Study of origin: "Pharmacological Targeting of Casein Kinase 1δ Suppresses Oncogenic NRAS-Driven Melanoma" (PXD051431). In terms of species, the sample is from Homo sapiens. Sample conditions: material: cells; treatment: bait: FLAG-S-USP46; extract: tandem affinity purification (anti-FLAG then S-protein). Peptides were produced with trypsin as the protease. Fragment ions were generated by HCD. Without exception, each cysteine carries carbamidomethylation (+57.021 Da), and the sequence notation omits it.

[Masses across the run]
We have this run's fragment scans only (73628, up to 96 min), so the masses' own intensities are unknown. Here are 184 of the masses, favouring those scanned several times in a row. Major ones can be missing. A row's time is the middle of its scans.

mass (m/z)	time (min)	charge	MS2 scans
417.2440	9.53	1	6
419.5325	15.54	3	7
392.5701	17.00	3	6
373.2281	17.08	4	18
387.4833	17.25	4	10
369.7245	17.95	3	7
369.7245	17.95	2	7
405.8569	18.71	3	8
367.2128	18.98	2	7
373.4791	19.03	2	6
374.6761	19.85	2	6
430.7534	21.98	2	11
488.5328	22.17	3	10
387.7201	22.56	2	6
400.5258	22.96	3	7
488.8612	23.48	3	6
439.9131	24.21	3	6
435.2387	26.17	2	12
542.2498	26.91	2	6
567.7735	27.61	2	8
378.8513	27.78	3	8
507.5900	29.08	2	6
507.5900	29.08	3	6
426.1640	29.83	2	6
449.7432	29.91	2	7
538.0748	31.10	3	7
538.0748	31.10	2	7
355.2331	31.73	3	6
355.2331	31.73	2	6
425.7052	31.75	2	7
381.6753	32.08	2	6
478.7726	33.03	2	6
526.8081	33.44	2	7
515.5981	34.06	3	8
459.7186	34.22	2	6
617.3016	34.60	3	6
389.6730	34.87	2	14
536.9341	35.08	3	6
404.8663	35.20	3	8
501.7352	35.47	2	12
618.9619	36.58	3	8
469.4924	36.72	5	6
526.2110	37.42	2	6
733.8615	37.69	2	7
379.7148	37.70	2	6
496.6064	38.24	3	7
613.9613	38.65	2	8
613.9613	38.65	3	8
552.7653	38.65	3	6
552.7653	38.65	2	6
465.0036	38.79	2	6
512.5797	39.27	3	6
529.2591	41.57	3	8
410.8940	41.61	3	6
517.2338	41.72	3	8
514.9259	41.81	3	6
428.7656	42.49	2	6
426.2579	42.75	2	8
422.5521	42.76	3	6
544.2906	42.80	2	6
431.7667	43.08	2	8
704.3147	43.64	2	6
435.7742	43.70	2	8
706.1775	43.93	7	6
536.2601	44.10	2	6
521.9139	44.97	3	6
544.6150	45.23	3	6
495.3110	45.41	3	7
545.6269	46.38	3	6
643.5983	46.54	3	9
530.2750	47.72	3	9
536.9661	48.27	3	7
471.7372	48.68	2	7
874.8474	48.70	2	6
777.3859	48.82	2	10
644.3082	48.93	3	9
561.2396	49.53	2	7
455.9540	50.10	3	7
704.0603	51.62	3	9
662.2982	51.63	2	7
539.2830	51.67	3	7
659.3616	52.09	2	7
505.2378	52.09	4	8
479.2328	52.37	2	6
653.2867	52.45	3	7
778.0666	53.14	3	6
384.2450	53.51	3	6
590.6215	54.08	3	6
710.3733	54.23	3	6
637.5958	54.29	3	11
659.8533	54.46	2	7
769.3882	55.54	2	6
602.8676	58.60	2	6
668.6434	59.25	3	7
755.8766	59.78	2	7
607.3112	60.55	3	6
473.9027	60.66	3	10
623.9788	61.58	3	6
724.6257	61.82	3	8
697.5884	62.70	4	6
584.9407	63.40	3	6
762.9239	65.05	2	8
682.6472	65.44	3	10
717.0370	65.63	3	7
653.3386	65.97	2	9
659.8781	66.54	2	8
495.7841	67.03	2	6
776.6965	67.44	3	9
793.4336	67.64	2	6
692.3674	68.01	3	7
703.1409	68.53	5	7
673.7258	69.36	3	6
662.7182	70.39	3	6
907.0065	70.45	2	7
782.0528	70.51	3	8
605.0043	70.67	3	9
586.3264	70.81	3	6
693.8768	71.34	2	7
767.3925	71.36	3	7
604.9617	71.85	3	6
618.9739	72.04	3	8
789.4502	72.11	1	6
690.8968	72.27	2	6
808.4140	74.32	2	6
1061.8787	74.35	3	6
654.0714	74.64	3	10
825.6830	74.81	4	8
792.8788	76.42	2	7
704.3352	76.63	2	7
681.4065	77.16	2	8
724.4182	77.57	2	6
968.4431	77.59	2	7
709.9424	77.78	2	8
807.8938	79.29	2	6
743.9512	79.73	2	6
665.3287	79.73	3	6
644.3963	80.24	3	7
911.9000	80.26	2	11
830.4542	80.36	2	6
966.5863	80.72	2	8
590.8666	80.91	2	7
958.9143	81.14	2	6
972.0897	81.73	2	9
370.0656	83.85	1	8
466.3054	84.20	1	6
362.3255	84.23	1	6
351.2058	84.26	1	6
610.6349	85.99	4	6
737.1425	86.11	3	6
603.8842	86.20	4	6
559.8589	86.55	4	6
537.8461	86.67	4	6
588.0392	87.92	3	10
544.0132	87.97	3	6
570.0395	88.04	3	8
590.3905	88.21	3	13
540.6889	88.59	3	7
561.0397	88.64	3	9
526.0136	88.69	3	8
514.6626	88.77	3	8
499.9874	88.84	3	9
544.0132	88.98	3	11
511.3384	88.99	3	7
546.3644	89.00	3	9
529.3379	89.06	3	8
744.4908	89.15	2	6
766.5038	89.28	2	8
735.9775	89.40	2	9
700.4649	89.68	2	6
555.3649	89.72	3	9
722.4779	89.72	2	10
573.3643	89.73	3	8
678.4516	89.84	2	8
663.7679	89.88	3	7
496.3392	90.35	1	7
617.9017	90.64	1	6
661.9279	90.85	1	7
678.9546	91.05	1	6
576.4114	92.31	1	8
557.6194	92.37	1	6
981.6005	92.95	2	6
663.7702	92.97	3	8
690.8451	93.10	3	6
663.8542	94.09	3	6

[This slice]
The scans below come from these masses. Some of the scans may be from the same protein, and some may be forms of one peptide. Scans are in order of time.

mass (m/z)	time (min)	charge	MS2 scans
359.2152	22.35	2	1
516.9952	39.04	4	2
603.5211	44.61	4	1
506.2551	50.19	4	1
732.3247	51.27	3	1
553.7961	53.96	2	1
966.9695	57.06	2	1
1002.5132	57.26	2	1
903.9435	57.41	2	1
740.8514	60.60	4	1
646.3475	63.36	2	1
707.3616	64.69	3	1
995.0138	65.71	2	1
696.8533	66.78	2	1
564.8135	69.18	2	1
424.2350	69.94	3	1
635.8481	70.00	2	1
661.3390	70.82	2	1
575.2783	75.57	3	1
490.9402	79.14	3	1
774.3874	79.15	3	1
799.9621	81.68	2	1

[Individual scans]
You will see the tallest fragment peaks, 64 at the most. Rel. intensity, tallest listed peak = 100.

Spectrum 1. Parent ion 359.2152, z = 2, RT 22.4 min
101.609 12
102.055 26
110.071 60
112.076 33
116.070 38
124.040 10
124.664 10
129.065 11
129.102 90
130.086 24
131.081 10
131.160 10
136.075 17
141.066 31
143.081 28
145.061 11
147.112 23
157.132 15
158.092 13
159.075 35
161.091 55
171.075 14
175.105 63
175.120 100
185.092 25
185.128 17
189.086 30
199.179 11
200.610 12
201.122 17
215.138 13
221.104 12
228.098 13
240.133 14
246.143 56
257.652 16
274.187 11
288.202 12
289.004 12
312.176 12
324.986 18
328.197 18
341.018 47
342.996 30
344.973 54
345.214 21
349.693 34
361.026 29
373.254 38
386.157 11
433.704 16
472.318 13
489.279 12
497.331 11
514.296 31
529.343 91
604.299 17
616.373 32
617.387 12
Best match: TSGVVVR (0.99)
Labelled peaks: 175.120: y_1 +R, 274.187: y_2 +V, 373.254: y_3 +V, 472.318: y_4 +V, 529.343: y_5 +G, 616.373: y_6 +S, 189.086: b_2 +TS, 158.092: y_1-NH3, 171.075: b_2-H2O, 228.098: b_3-H2O, 161.091: a_2

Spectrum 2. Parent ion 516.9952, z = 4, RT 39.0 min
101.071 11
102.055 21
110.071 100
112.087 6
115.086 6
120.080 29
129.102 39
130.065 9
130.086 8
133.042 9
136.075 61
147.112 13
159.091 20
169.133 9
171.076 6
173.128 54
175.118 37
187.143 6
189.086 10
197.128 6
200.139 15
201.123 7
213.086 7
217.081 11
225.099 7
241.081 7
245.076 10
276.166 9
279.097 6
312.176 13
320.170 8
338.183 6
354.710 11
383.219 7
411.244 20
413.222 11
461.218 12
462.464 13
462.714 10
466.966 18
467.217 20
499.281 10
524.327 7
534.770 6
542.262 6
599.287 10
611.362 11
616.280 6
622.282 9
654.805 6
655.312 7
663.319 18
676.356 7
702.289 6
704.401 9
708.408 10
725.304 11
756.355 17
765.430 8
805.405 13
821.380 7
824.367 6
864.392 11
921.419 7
Best match: SIHSEWQERPLCEHTR (0.99)
Labelled peaks: 175.118: y_1 +R, 276.166: y_2 +T, 413.222: y_3 +H, 542.262: y_4 +E, 702.289: y_5 +C, 534.770: y_8++ +RPL, 599.287: y_9++ +E, 663.319: y_10++ +Q, 756.355: y_11++ +W, 864.392: y_13++ +SE, 622.282: y_14+++ +H, 466.966: y_14++++, 201.123: b_2 +SI, 338.183: b_3 +H, 654.805: y_10-NH3++, 320.170: b_3-H2O, 173.128: a_2, 101.071: immonium Q, 102.055: immonium E, 110.071: immonium H, 112.087: immonium R-NH3, 133.042: immonium C(cam), 159.091: immonium W, 467.217: y_14++++ 13C, 655.312: y_10-NH3++ 13C

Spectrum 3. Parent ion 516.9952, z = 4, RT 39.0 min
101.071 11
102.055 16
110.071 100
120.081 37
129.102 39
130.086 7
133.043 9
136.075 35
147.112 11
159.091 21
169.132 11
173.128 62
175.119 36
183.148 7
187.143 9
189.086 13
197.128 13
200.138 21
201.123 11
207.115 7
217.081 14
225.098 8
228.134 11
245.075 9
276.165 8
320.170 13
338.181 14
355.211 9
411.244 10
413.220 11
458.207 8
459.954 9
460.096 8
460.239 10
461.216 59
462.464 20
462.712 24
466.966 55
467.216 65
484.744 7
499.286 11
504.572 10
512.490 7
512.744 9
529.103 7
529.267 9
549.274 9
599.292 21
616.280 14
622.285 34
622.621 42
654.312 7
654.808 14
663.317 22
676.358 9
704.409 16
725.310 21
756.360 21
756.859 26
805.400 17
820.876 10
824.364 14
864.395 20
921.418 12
The same precursor as scan 2 and at about the same time. The peaks in common include scan 2's y_2, y_3, y_9++, y_10++, y_11++, y_13++, y_14+++ and y_14++++.
Best match: SIHSEWQERPLCEHTR (0.99)
Labelled peaks: 175.119: y_1 +R, 276.165: y_2 +T, 413.220: y_3 +H, 207.115: y_3++, 599.292: y_9++, 663.317: y_10++ +Q, 756.360: y_11++ +W, 504.572: y_11+++, 820.876: y_12++ +E, 864.395: y_13++ +S, 622.285: y_14+++ +H, 466.966: y_14++++, 201.123: b_2 +SI, 338.181: b_3 +H, 654.312: y_10-H2O++, 654.808: y_10-NH3++, 320.170: b_3-H2O, 173.128: a_2, 512.490: precursor-H2O++++, 512.744: precursor-NH3++++, 101.071: immonium Q, 102.055: immonium E, 110.071: immonium H, 133.043: immonium C(cam), 159.091: immonium W, 467.216: y_14++++ 13C, 622.621: y_14+++ 13C, 756.859: y_11++ 13C

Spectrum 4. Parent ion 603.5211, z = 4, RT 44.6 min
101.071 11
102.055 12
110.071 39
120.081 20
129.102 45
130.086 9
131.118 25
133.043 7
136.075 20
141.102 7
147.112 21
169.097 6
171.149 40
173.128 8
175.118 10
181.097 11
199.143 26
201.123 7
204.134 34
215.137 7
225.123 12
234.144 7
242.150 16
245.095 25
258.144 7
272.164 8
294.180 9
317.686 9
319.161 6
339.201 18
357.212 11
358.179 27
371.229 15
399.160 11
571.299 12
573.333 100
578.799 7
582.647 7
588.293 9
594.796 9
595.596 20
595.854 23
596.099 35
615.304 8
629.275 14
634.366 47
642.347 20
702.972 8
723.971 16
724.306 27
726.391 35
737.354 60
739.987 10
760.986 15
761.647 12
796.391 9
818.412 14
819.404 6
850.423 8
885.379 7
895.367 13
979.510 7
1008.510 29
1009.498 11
Best match: LQN(deam)GDLDHM(ox)IPQHCSSELDGK (0.85) or other (0.15)
Labelled peaks: 147.112: y_1 +K, 204.134: y_2 +G, 319.161: y_3 +D, 895.367: y_8, 629.275: y_11++ +PQH, 885.379: y_15++, 723.971: y_19+++, 242.150: b_2 +LQ, 129.102: y_1-H2O, 130.086: y_1-NH3, 225.123: b_2-NH3, 101.071: immonium Q, 102.055: immonium E, 110.071: immonium H, 133.043: immonium C(cam), 724.306: y_19+++ 13C

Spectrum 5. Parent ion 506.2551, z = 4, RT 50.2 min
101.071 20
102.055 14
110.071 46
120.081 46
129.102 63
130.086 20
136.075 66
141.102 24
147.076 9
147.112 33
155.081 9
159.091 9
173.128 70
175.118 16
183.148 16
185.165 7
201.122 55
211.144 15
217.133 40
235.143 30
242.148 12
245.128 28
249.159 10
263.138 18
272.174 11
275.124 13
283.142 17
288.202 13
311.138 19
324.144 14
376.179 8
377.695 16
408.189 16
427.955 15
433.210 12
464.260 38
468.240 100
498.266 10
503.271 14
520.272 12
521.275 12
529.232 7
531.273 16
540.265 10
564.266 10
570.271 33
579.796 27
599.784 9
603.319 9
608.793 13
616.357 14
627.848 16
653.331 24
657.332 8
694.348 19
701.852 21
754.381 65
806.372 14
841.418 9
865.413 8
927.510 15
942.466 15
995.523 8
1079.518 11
Best match: SIIPGSAAYHN(deam)GHIQVNDK (0.45) or SIIPGSAAYHNGHIQ(deam)VNDK (0.10) or other (0.45)
Labelled peaks (first sequence): 147.112: y_1 +K, 376.179: y_3 +ND, 603.319: y_5 +QV, 806.372: y_15++, 570.271: y_16+++ +P, 427.955: y_16++++, 201.122: b_2 +SI, 129.102: y_1-H2O, 130.086: y_1-NH3, 701.852: b_14-NH3++, 173.128: a_2, 101.071: immonium Q, 110.071: immonium H, 136.075: immonium Y

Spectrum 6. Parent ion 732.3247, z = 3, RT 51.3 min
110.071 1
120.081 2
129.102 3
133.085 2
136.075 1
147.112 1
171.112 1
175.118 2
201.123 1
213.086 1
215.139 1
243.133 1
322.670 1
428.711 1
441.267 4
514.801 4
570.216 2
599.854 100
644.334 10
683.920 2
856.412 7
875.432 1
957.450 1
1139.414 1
Best match: AEM(ox)HCFSIM(ox)VTPDPSTPSR (0.90)
Labelled peaks: 175.118: y_1 +R, 644.334: y_6, 322.670: y_6++, 856.412: y_8 +PD, 428.711: y_8++, 570.216: b_9++, 110.071: immonium H, 120.081: immonium F

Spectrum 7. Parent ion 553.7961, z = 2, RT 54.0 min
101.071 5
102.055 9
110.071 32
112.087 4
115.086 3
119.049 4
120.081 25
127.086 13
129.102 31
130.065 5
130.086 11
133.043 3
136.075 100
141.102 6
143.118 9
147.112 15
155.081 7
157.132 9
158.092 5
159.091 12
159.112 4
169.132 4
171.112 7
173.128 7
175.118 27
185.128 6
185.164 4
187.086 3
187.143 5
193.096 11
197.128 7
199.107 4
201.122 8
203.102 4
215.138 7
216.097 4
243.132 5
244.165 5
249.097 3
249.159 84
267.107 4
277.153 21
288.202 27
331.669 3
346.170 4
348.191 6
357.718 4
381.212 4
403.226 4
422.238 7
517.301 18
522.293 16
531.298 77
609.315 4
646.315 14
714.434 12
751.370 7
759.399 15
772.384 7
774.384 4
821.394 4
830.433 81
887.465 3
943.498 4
Best match: YIALNEDLR (0.98)
Labelled peaks: 175.118: y_1 +R, 288.202: y_2 +L, 403.226: y_3 +D, 646.315: y_5 +NE, 759.399: y_6 +L, 830.433: y_7 +A, 277.153: b_2 +YI, 348.191: b_3 +A, 158.092: y_1-NH3, 249.159: a_2, 157.132: internal-IA-CO, 185.128: internal-IA, 102.055: immonium E, 112.087: immonium R-NH3, 136.075: immonium Y

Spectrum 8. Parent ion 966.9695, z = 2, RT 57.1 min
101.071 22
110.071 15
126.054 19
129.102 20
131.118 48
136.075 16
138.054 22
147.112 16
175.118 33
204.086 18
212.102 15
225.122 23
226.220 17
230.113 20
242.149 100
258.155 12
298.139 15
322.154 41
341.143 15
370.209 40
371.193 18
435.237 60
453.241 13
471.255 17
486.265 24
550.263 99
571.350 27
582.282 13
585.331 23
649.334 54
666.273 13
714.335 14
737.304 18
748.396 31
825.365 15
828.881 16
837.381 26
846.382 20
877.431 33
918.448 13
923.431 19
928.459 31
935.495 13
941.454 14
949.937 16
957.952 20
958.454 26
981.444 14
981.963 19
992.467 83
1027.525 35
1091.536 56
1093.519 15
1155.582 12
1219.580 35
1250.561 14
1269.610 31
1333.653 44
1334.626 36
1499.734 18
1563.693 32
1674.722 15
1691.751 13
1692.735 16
Best match: LQQTQN(deam)QVDEVVDIM(ox)R (0.50) or LQQTQ(deam)NQVDEVVDIM(ox)R (0.45)
Labelled peaks (first sequence): 175.118: y_1 +R, 322.154: y_2 +M(ox), 435.237: y_3 +I, 550.263: y_4 +D, 649.334: y_5 +V, 748.396: y_6 +V, 877.431: y_7 +E, 992.467: y_8 +D, 1091.536: y_9 +V, 1219.580: y_10 +Q, 1334.626: y_11 +N(deam), 846.382: y_14++ +QTQ, 242.149: b_2 +LQ, 370.209: b_3 +Q, 471.255: b_4 +T, 714.335: b_6 +QN(deam), 941.454: b_8 +QV, 258.155: y_2-CH4SO, 486.265: y_4-CH4SO, 585.331: y_5-CH4SO, 1499.734: y_13-CH4SO, 837.381: y_14-H2O++, 225.122: b_2-NH3, 453.241: b_4-H2O, 582.282: b_5-NH3, 825.365: b_7-NH3, 957.952: precursor-H2O++, 958.454: precursor-NH3++, 212.102: internal-QT-H2O, 230.113: internal-QT, 101.071: immonium Q

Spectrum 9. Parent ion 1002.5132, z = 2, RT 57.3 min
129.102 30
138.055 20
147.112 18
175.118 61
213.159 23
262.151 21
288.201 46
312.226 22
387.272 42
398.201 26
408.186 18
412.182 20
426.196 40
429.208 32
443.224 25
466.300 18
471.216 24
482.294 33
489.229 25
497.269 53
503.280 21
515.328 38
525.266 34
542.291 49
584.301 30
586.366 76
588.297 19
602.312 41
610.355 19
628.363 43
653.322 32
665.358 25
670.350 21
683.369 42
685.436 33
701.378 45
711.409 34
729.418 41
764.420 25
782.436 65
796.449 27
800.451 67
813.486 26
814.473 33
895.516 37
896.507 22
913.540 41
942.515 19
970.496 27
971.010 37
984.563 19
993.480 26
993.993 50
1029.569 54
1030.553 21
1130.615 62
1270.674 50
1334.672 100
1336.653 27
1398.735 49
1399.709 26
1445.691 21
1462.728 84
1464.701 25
Best match: IGGTNVQGM(ox)TSEQVAQVLR (0.99)
Labelled peaks: 175.118: y_1 +R, 288.201: y_2 +L, 387.272: y_3 +V, 515.328: y_4 +Q, 586.366: y_5 +A, 685.436: y_6 +V, 813.486: y_7 +Q, 1029.569: y_9 +SE, 1130.615: y_10 +T, 1334.672: y_12 +GM(ox), 1462.728: y_13 +Q, 443.224: b_5, 542.291: b_6 +V, 670.350: b_7 +Q, 1270.674: y_12-CH4SO, 1398.735: y_13-CH4SO, 1445.691: y_13-NH3, 426.196: b_5-NH3, 525.266: b_6-NH3, 653.322: b_7-NH3, 993.993: precursor-NH3++

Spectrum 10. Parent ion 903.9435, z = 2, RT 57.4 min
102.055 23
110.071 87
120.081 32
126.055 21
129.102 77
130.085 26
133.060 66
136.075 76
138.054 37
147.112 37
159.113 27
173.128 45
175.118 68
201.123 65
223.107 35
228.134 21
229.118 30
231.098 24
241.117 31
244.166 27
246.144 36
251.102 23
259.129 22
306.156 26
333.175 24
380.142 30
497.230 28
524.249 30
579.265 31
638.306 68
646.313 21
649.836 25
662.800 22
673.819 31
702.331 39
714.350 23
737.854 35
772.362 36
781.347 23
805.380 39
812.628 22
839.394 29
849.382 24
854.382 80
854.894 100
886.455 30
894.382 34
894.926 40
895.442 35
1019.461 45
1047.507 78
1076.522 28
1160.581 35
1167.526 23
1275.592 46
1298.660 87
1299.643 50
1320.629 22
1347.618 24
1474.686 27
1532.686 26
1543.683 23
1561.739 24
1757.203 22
Best match: YCVRPNSGIIDAGASIN (0.99)
Labelled peaks: 133.060: y_1 +N, 246.144: y_2 +I, 333.175: y_3 +S, 579.265: b_4, 1047.507: b_9, 524.249: b_9++, 1160.581: b_10 +I, 1275.592: b_11 +D, 638.306: b_11++, 673.819: b_12++ +A, 702.331: b_13++ +G, 1474.686: b_14 +A, 737.854: b_14++, 1561.739: b_15 +S, 228.134: y_2-H2O, 229.118: y_2-NH3, 772.362: b_6-H2O, 894.926: precursor-H2O++, 895.442: precursor-NH3++, 136.075: immonium Y

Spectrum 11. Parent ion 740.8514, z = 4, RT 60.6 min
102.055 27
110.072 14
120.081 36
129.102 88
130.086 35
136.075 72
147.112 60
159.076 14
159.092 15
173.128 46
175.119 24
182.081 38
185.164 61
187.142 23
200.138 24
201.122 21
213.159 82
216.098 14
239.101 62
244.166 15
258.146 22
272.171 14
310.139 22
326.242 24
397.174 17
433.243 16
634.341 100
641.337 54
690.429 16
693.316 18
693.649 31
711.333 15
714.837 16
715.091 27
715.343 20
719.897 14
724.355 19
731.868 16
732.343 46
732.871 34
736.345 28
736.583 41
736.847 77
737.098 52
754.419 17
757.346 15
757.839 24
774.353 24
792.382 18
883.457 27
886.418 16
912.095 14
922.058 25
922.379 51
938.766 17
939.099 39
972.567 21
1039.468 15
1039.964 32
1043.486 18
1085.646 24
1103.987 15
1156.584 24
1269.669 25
Best match: no peptide assigned

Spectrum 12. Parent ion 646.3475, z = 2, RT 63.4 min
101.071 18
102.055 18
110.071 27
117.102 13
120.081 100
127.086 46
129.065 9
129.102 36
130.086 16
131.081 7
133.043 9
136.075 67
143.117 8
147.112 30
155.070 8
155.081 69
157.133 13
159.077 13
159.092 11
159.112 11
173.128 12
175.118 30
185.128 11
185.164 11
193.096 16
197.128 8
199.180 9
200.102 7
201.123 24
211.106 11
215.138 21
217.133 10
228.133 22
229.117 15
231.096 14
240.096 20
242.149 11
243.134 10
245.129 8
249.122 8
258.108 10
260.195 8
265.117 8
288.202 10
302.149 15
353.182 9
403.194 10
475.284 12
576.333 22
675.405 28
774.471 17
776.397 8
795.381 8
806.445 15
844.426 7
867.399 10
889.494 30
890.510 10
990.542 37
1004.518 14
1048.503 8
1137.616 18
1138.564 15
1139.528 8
Best match: GPFTDVVTTNLK (0.99)
Labelled peaks: 147.112: y_1 +K, 260.195: y_2 +L, 475.284: y_4 +TN, 576.333: y_5 +T, 675.405: y_6 +V, 774.471: y_7 +V, 889.494: y_8 +D, 990.542: y_9 +T, 1137.616: y_10 +F, 155.081: b_2 +GP, 302.149: b_3 +F, 403.194: b_4 +T, 129.102: y_1-H2O, 130.086: y_1-NH3, 127.086: a_2, 173.128: internal-VT-CO, 201.123: internal-VT, 217.133: internal-PF-CO, 228.133: internal-NL, 245.129: internal-PF, 249.122: internal-FT, 120.081: immonium F

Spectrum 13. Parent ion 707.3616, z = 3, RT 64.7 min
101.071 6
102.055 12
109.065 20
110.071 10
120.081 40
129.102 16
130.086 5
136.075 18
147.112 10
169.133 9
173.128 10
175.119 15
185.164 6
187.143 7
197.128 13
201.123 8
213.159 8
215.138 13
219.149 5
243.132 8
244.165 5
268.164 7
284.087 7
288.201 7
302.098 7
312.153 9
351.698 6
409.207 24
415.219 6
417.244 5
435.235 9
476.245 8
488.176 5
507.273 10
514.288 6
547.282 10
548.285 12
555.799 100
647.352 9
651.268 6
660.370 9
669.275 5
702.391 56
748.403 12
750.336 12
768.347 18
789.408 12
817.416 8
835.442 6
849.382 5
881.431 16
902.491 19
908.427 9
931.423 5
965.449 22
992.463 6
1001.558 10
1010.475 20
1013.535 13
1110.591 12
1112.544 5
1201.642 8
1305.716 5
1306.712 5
Best match: LDHDSTVLEPPVDPGLPYR (0.99)
Labelled peaks: 175.119: y_1 +R, 435.235: y_3 +PY, 702.391: y_6 +PGL, 351.698: y_6++, 817.416: y_7 +D, 409.207: y_7++, 1013.535: y_9 +PV, 507.273: y_9++, 1110.591: y_10 +P, 555.799: y_10++, 669.275: b_6, 768.347: b_7 +V, 881.431: b_8 +L, 1010.475: b_9 +E, 547.282: y_10-NH3++, 651.268: b_6-H2O, 750.336: b_7-H2O, 992.463: b_9-H2O, 201.123: a_2, 169.133: internal-PV-CO, 185.164: internal-VL-CO, 197.128: internal-PV, 213.159: internal-VL, 215.138: internal-LE-CO, 243.132: internal-LE, 268.164: internal-PGL, 312.153: internal-PVD, 102.055: immonium E, 110.071: immonium H, 136.075: immonium Y

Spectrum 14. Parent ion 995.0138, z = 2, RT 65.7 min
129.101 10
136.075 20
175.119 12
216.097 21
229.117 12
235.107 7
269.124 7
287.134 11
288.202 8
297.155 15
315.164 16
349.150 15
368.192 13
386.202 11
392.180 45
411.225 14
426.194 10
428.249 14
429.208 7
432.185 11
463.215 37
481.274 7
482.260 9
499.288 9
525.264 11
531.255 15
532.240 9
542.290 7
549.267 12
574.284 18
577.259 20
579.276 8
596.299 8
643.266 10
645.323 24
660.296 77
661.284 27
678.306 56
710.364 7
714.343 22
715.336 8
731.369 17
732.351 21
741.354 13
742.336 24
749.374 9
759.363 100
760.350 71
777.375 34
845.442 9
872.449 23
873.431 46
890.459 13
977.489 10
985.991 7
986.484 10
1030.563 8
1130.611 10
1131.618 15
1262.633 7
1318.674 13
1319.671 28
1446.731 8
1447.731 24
Relative to scan 9, the neutral mass is about 15.00 Da lighter. Shared peaks include that scan's b_6, y_1 and y_2. Moved by the same mass: scan 9's y_12 to 1319.671, y_13 to 1447.731.
Best match: IGGTNVQGMTSEQVAQ(deam)VLR (0.50) or IGGTNVQGMTSEQ(deam)VAQVLR (0.25) or other (0.25)
Labelled peaks (first sequence): 175.119: y_1 +R, 288.202: y_2 +L, 1030.563: y_9, 1131.618: y_10 +T, 1262.633: y_11 +M, 1319.671: y_12 +G, 1447.731: y_13 +Q, 542.290: b_6, 499.288: y_4-NH3, 872.449: y_16-H2O++, 426.194: b_5-NH3, 525.264: b_6-NH3, 985.991: precursor-H2O++, 986.484: precursor-NH3++

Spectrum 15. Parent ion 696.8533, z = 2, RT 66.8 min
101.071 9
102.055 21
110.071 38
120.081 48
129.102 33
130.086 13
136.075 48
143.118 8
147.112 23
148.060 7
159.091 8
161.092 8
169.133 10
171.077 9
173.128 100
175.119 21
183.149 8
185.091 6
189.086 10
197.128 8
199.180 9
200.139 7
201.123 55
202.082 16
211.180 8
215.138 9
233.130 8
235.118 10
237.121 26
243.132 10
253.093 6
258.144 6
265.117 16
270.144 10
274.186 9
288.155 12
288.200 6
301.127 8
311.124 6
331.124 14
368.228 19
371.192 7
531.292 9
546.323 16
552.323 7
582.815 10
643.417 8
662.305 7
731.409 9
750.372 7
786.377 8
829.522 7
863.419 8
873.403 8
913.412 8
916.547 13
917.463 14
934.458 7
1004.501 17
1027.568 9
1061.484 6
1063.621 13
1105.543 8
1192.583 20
Best match: SLSTSGESLYHVL (0.99)
Labelled peaks: 368.228: y_3 +HVL, 531.292: y_4 +Y, 731.409: y_6 +SL, 917.463: y_8 +GE, 1004.501: y_9 +S, 1105.543: y_10 +T, 1192.583: y_11 +S, 201.123: b_2 +SL, 288.155: b_3 +S, 270.144: b_3-H2O, 371.192: b_4-H2O, 173.128: a_2, 102.055: immonium E, 110.071: immonium H, 136.075: immonium Y

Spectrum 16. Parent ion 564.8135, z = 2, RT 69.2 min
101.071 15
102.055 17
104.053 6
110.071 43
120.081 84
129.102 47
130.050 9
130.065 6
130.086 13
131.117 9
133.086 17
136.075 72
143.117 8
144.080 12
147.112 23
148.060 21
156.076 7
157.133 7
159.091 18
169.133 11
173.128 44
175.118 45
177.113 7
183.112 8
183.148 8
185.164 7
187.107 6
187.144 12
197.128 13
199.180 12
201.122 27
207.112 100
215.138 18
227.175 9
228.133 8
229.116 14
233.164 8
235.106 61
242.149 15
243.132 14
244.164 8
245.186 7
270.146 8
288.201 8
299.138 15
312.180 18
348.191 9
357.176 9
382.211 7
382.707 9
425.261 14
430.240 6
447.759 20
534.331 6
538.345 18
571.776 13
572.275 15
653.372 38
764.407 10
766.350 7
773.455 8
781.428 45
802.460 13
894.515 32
Best match: SFLQDLIHR (0.99)
Labelled peaks: 175.118: y_1 +R, 312.180: y_2 +H, 425.261: y_3 +I, 538.345: y_4 +L, 653.372: y_5 +D, 781.428: y_6 +Q, 894.515: y_7 +L, 447.759: y_7++, 235.106: b_2 +SF, 348.191: b_3 +L, 764.407: y_6-NH3, 382.211: y_6-H2O++, 382.707: y_6-NH3++, 207.112: a_2, 199.180: internal-LI-CO, 201.122: internal-DL-CO, 227.175: internal-LI, 229.116: internal-DL, 242.149: internal-LQ, 357.176: internal-LQD, 101.071: immonium Q, 110.071: immonium H, 120.081: immonium F

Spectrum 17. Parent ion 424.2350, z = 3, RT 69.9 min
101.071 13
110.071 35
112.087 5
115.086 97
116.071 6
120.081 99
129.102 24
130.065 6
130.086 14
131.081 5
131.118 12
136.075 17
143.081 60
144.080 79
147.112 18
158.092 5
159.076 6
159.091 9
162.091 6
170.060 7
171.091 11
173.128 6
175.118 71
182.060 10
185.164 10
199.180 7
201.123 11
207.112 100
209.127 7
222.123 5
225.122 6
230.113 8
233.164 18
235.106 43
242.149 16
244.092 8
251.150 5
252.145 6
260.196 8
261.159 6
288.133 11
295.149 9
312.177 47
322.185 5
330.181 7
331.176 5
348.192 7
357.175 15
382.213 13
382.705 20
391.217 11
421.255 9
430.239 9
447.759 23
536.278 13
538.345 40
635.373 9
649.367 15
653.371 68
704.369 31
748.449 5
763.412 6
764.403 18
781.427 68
Relative to scan 16, this peptide measures about 142.07 Da heavier. Shared peaks include scan 16's y_1, y_2, y_4, y_5, y_6 and y_7++.
Best match: AASFLQDLIHR (0.99)
Labelled peaks: 175.118: y_1 +R, 312.177: y_2 +H, 538.345: y_4 +LI, 653.371: y_5 +D, 781.427: y_6 +Q, 391.217: y_6++, 447.759: y_7++ +L, 143.081: b_2 +AA, 230.113: b_3 +S, 158.092: y_1-NH3, 295.149: y_2-NH3, 763.412: y_6-H2O, 764.403: y_6-NH3, 382.213: y_6-H2O++, 382.705: y_6-NH3++, 115.086: a_2, 131.081: internal-AS-CO, 159.076: internal-AS, 207.112: internal-SF-CO, 233.164: internal-FL-CO, 235.106: internal-SF, 242.149: internal-LQ, 244.092: internal-QD, 251.150: internal-IH, 261.159: internal-FL, 330.181: internal-SFL-H2O, 348.192: internal-SFL, 357.175: internal-LQD, 101.071: immonium Q, 110.071: immonium H, 112.087: immonium R-NH3, 120.081: immonium F

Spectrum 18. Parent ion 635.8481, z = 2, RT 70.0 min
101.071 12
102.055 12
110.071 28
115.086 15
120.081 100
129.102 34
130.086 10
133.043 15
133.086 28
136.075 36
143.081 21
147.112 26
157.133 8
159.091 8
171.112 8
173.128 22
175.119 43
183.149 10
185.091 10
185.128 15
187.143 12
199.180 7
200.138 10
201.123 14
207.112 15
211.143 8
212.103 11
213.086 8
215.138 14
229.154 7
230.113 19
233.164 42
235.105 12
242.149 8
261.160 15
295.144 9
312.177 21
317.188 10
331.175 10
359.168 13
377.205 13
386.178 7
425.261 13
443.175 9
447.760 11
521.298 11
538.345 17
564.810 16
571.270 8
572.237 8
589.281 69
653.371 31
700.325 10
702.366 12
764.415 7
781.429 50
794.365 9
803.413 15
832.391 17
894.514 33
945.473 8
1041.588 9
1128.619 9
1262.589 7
The same neutral mass as scan 17, in a different charge state and at about the same time. Recurring here: scan 17's b_2, b_3, y_1, y_2, y_4, y_5, y_6 and y_7++.
Best match: AASFLQDLIHR (0.99)
Labelled peaks: 175.119: y_1 +R, 312.177: y_2 +H, 425.261: y_3 +I, 538.345: y_4 +L, 653.371: y_5 +D, 781.429: y_6 +Q, 894.514: y_7 +L, 447.760: y_7++, 1041.588: y_8 +F, 521.298: y_8++, 1128.619: y_9 +S, 564.810: y_9++, 143.081: b_2 +AA, 230.113: b_3 +S, 212.103: b_3-H2O, 359.168: b_4-H2O, 115.086: a_2, 207.112: internal-SF-CO, 233.164: internal-FL-CO, 235.105: internal-SF, 242.149: internal-LQ, 261.160: internal-FL, 101.071: immonium Q, 110.071: immonium H, 120.081: immonium F

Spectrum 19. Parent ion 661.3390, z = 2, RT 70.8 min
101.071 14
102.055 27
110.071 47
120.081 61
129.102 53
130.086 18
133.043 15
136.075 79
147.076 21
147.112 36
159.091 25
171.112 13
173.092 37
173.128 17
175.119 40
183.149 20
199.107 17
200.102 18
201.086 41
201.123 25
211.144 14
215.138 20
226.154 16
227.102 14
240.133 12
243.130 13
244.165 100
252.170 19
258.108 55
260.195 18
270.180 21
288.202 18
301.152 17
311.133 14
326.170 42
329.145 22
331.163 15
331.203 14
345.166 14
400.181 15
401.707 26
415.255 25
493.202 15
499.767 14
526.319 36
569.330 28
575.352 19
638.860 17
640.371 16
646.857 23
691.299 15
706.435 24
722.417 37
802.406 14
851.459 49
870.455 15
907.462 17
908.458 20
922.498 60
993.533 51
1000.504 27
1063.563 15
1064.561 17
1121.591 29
Best match: AEGAAAEFSSLLR (0.99)
Labelled peaks: 175.119: y_1 +R, 288.202: y_2 +L, 575.352: y_5 +SSL, 722.417: y_6 +F, 851.459: y_7 +E, 922.498: y_8 +A, 993.533: y_9 +A, 1064.561: y_10 +A, 1121.591: y_11 +G, 201.086: b_2 +AE, 258.108: b_3 +G, 329.145: b_4 +A, 400.181: b_5 +A, 311.133: b_4-H2O, 173.092: a_2, 301.152: a_4, 200.102: internal-GAA, 102.055: immonium E, 120.081: immonium F

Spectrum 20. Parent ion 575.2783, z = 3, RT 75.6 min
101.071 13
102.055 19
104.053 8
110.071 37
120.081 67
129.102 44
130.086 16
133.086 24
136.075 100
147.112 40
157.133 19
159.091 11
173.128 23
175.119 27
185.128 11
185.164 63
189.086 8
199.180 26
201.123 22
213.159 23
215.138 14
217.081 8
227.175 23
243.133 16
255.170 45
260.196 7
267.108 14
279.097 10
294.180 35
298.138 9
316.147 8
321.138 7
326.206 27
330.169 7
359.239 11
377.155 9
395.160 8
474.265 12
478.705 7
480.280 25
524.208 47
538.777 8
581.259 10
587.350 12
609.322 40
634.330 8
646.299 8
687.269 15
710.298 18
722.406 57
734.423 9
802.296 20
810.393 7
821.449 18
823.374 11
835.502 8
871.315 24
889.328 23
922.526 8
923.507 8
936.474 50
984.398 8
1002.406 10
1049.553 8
Best match: HEQEYDSLLESVFK (0.99)
Labelled peaks: 147.112: y_1 +K, 294.180: y_2 +F, 480.280: y_4 +SV, 609.322: y_5 +E, 722.406: y_6 +L, 922.526: y_8 +SL, 267.108: b_2 +HE, 524.208: b_4 +QE, 687.269: b_5 +Y, 802.296: b_6 +D, 889.328: b_7 +S, 1002.406: b_8 +L, 129.102: y_1-H2O, 130.086: y_1-NH3, 377.155: b_3-H2O, 871.315: b_7-H2O, 984.398: b_8-H2O, 173.128: internal-SL-CO, 189.086: internal-ES-CO, 199.180: internal-LL-CO, 201.123: internal-SL, 215.138: internal-LE-CO, 217.081: internal-ES, 227.175: internal-LL, 243.133: internal-LE, 279.097: internal-YD, 298.138: internal-DSL-H2O, 316.147: internal-DSL, 101.071: immonium Q, 102.055: immonium E, 110.071: immonium H, 120.081: immonium F, 136.075: immonium Y

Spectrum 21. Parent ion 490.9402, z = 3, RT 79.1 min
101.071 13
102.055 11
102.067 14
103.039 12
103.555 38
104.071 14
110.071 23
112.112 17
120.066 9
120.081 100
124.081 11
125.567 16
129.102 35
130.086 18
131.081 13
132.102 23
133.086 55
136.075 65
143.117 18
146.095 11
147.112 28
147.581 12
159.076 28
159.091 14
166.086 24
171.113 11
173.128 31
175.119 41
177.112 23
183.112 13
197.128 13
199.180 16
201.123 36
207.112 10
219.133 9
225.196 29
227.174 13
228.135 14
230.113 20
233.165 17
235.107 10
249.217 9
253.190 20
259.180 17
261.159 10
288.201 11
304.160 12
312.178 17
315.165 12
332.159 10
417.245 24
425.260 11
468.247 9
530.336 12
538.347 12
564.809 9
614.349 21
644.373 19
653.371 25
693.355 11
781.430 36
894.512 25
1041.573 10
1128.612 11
Compared with scan 17, the neutral mass is about 200.12 Da heavier. Shared peaks include scan 17's y_1, y_2, y_4, y_5 and y_6.
Best match: ISAASFLQDLIHR (0.99)
Labelled peaks: 175.119: y_1 +R, 312.178: y_2 +H, 425.260: y_3 +I, 538.347: y_4 +L, 653.371: y_5 +D, 781.430: y_6 +Q, 894.512: y_7 +L, 1041.573: y_8 +F, 1128.612: y_9 +S, 564.809: y_9++, 201.123: b_2 +IS, 183.112: b_2-H2O, 173.128: a_2, 230.113: internal-SAA, 101.071: immonium Q, 110.071: immonium H, 120.081: immonium F

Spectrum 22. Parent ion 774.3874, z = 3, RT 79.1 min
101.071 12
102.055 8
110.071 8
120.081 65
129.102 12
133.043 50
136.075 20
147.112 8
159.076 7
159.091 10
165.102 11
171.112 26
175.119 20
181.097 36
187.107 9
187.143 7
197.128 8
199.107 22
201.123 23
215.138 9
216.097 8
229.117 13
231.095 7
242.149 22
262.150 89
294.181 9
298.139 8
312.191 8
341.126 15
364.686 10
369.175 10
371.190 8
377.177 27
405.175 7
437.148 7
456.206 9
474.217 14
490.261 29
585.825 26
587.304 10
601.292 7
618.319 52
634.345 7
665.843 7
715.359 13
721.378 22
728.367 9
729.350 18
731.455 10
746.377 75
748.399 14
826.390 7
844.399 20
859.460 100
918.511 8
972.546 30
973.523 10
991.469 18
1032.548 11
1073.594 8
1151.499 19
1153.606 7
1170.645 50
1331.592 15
Best match: IGSSELQEFCPTILQQLDSR (0.99)
Labelled peaks: 175.119: y_1 +R, 262.150: y_2 +S, 377.177: y_3 +D, 490.261: y_4 +L, 618.319: y_5 +Q, 746.377: y_6 +Q, 859.460: y_7 +L, 972.546: y_8 +I, 1073.594: y_9 +T, 1170.645: y_10 +P, 585.825: y_10++, 665.843: y_11++ +C, 171.112: b_2 +IG, 474.217: b_5 +SSE, 587.304: b_6 +L, 715.359: b_7 +Q, 844.399: b_8 +E, 991.469: b_9 +F, 1151.499: b_10 +C, 601.292: y_5-NH3, 728.367: y_6-H2O, 729.350: y_6-NH3, 364.686: y_6-H2O++, 456.206: b_5-H2O, 826.390: b_8-H2O, 1331.592: b_12-H2O, 181.097: internal-PT-H2O, 187.143: internal-TI-CO, 197.128: internal-TI-H2O, 199.107: internal-PT, 201.123: internal-LD-CO, 215.138: internal-TI, 229.117: internal-LD, 242.149: internal-LQ, 294.181: internal-PTI-H2O, 312.191: internal-PTI, 371.190: internal-ELQ, 405.175: internal-QEF, 437.148: internal-EFC, 101.071: immonium Q, 102.055: immonium E, 120.081: immonium F, 133.043: immonium C(cam)

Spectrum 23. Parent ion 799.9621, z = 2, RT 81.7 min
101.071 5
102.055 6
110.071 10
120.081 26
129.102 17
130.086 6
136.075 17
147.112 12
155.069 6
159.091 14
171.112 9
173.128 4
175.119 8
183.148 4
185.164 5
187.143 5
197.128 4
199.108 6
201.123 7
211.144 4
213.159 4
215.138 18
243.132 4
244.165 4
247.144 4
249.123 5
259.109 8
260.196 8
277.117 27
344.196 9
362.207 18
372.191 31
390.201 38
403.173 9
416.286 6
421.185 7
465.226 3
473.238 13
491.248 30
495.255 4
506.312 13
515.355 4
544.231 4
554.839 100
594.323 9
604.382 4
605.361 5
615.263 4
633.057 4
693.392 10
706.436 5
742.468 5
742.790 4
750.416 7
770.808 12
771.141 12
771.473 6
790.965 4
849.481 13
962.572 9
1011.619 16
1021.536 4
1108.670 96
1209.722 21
Best match: (fo)-FTITPPTAQVVGVLK (0.85) or other (0.15)
Labelled peaks: 147.112: y_1 +K, 260.196: y_2 +L, 416.286: y_4 +GV, 515.355: y_5 +V, 1011.619: y_10, 506.312: y_10++, 1108.670: y_11 +P, 554.839: y_11++, 1209.722: y_12 +T, 605.361: y_12++, 277.117: b_2 +(fo)-FT, 390.201: b_3 +I, 491.248: b_4 +T, 129.102: y_1-H2O, 130.086: y_1-NH3, 259.109: b_2-H2O, 372.191: b_3-H2O, 473.238: b_4-H2O, 249.123: a_2, 362.207: a_3, 171.112: internal-TP-CO, 185.164: internal-VL-CO, 187.143: internal-TI-CO, 197.128: internal-TI-H2O, 199.108: internal-TP, 213.159: internal-VL, 215.138: internal-TI, 495.255: internal-PPTAQ, 594.323: internal-PPTAQV, 101.071: immonium Q, 120.081: immonium F

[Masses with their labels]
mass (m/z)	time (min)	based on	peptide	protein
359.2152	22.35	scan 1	TSGVVVR	PATJ
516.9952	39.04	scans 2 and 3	SIHSEWQERPLCEHTR	ITPRID2
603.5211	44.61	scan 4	LQN(deam)GDLDHM(ox)IPQHCSSELDGK	SLC39A14
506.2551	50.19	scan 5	SIIPGSAAYHN(deam)GHIQVNDK (only a guess)	PATJ, if the peptide is right
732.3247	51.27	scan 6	AEM(ox)HCFSIM(ox)VTPDPSTPSR	WDR6
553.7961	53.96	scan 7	YIALNEDLR	HLA-B (or a close relative)
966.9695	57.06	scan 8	LQQTQN(deam)QVDEVVDIM(ox)R (site uncertain)	VAMP3
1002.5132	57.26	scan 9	IGGTNVQGM(ox)TSEQVAQVLR	PATJ
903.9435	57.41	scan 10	YCVRPNSGIIDAGASIN	VAPB
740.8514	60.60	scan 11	unknown	-
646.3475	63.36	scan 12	GPFTDVVTTNLK	VAPB (or a close relative)
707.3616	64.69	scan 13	LDHDSTVLEPPVDPGLPYR	WDR6
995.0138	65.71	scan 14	IGGTNVQGMTSEQVAQ(deam)VLR (uncertain)	PATJ, if the peptide is right
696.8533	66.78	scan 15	SLSTSGESLYHVL	DNAJC5
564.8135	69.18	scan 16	SFLQDLIHR	SLC39A14
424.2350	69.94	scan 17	AASFLQDLIHR	SLC39A14
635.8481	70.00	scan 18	AASFLQDLIHR	SLC39A14
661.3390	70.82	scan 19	AEGAAAEFSSLLR	SLC35F2
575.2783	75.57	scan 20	HEQEYDSLLESVFK	MYO1E
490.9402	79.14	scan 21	ISAASFLQDLIHR	SLC39A14
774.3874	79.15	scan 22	IGSSELQEFCPTILQQLDSR	SLC39A14
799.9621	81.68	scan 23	(fo)-FTITPPTAQVVGVLK	CAPZA1

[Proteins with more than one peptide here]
- Scans 1 and 9: 2 peptides of InaD-like protein (PATJ, Q8NI35). These scans cover residues 267-273 and 296-314 of its 1801 residues. Scans 5 and 14 may belong here too.
- Scans 4, 16, 17, 18, 21 and 22: 5 peptides of Metal cation symporter ZIP14 (SLC39A14, Q15043). These scans cover residues 38-50, 109-128 and 277-297 of its 492 residues.
- Scans 6 and 13: 2 peptides of tRNA (34-2'-O)-methyltransferase regulator WDR6 (WDR6, Q9NNW5). These scans cover residues 809-827 and 950-968 of its 1121 residues.
- Scans 10 and 12: 2 peptides of Vesicle-associated membrane protein-associated protein B/C (VAPB, O95292). These scans cover residues 20-31 and 52-68 of its 243 residues. 1 of the peptides could also come from a close relative.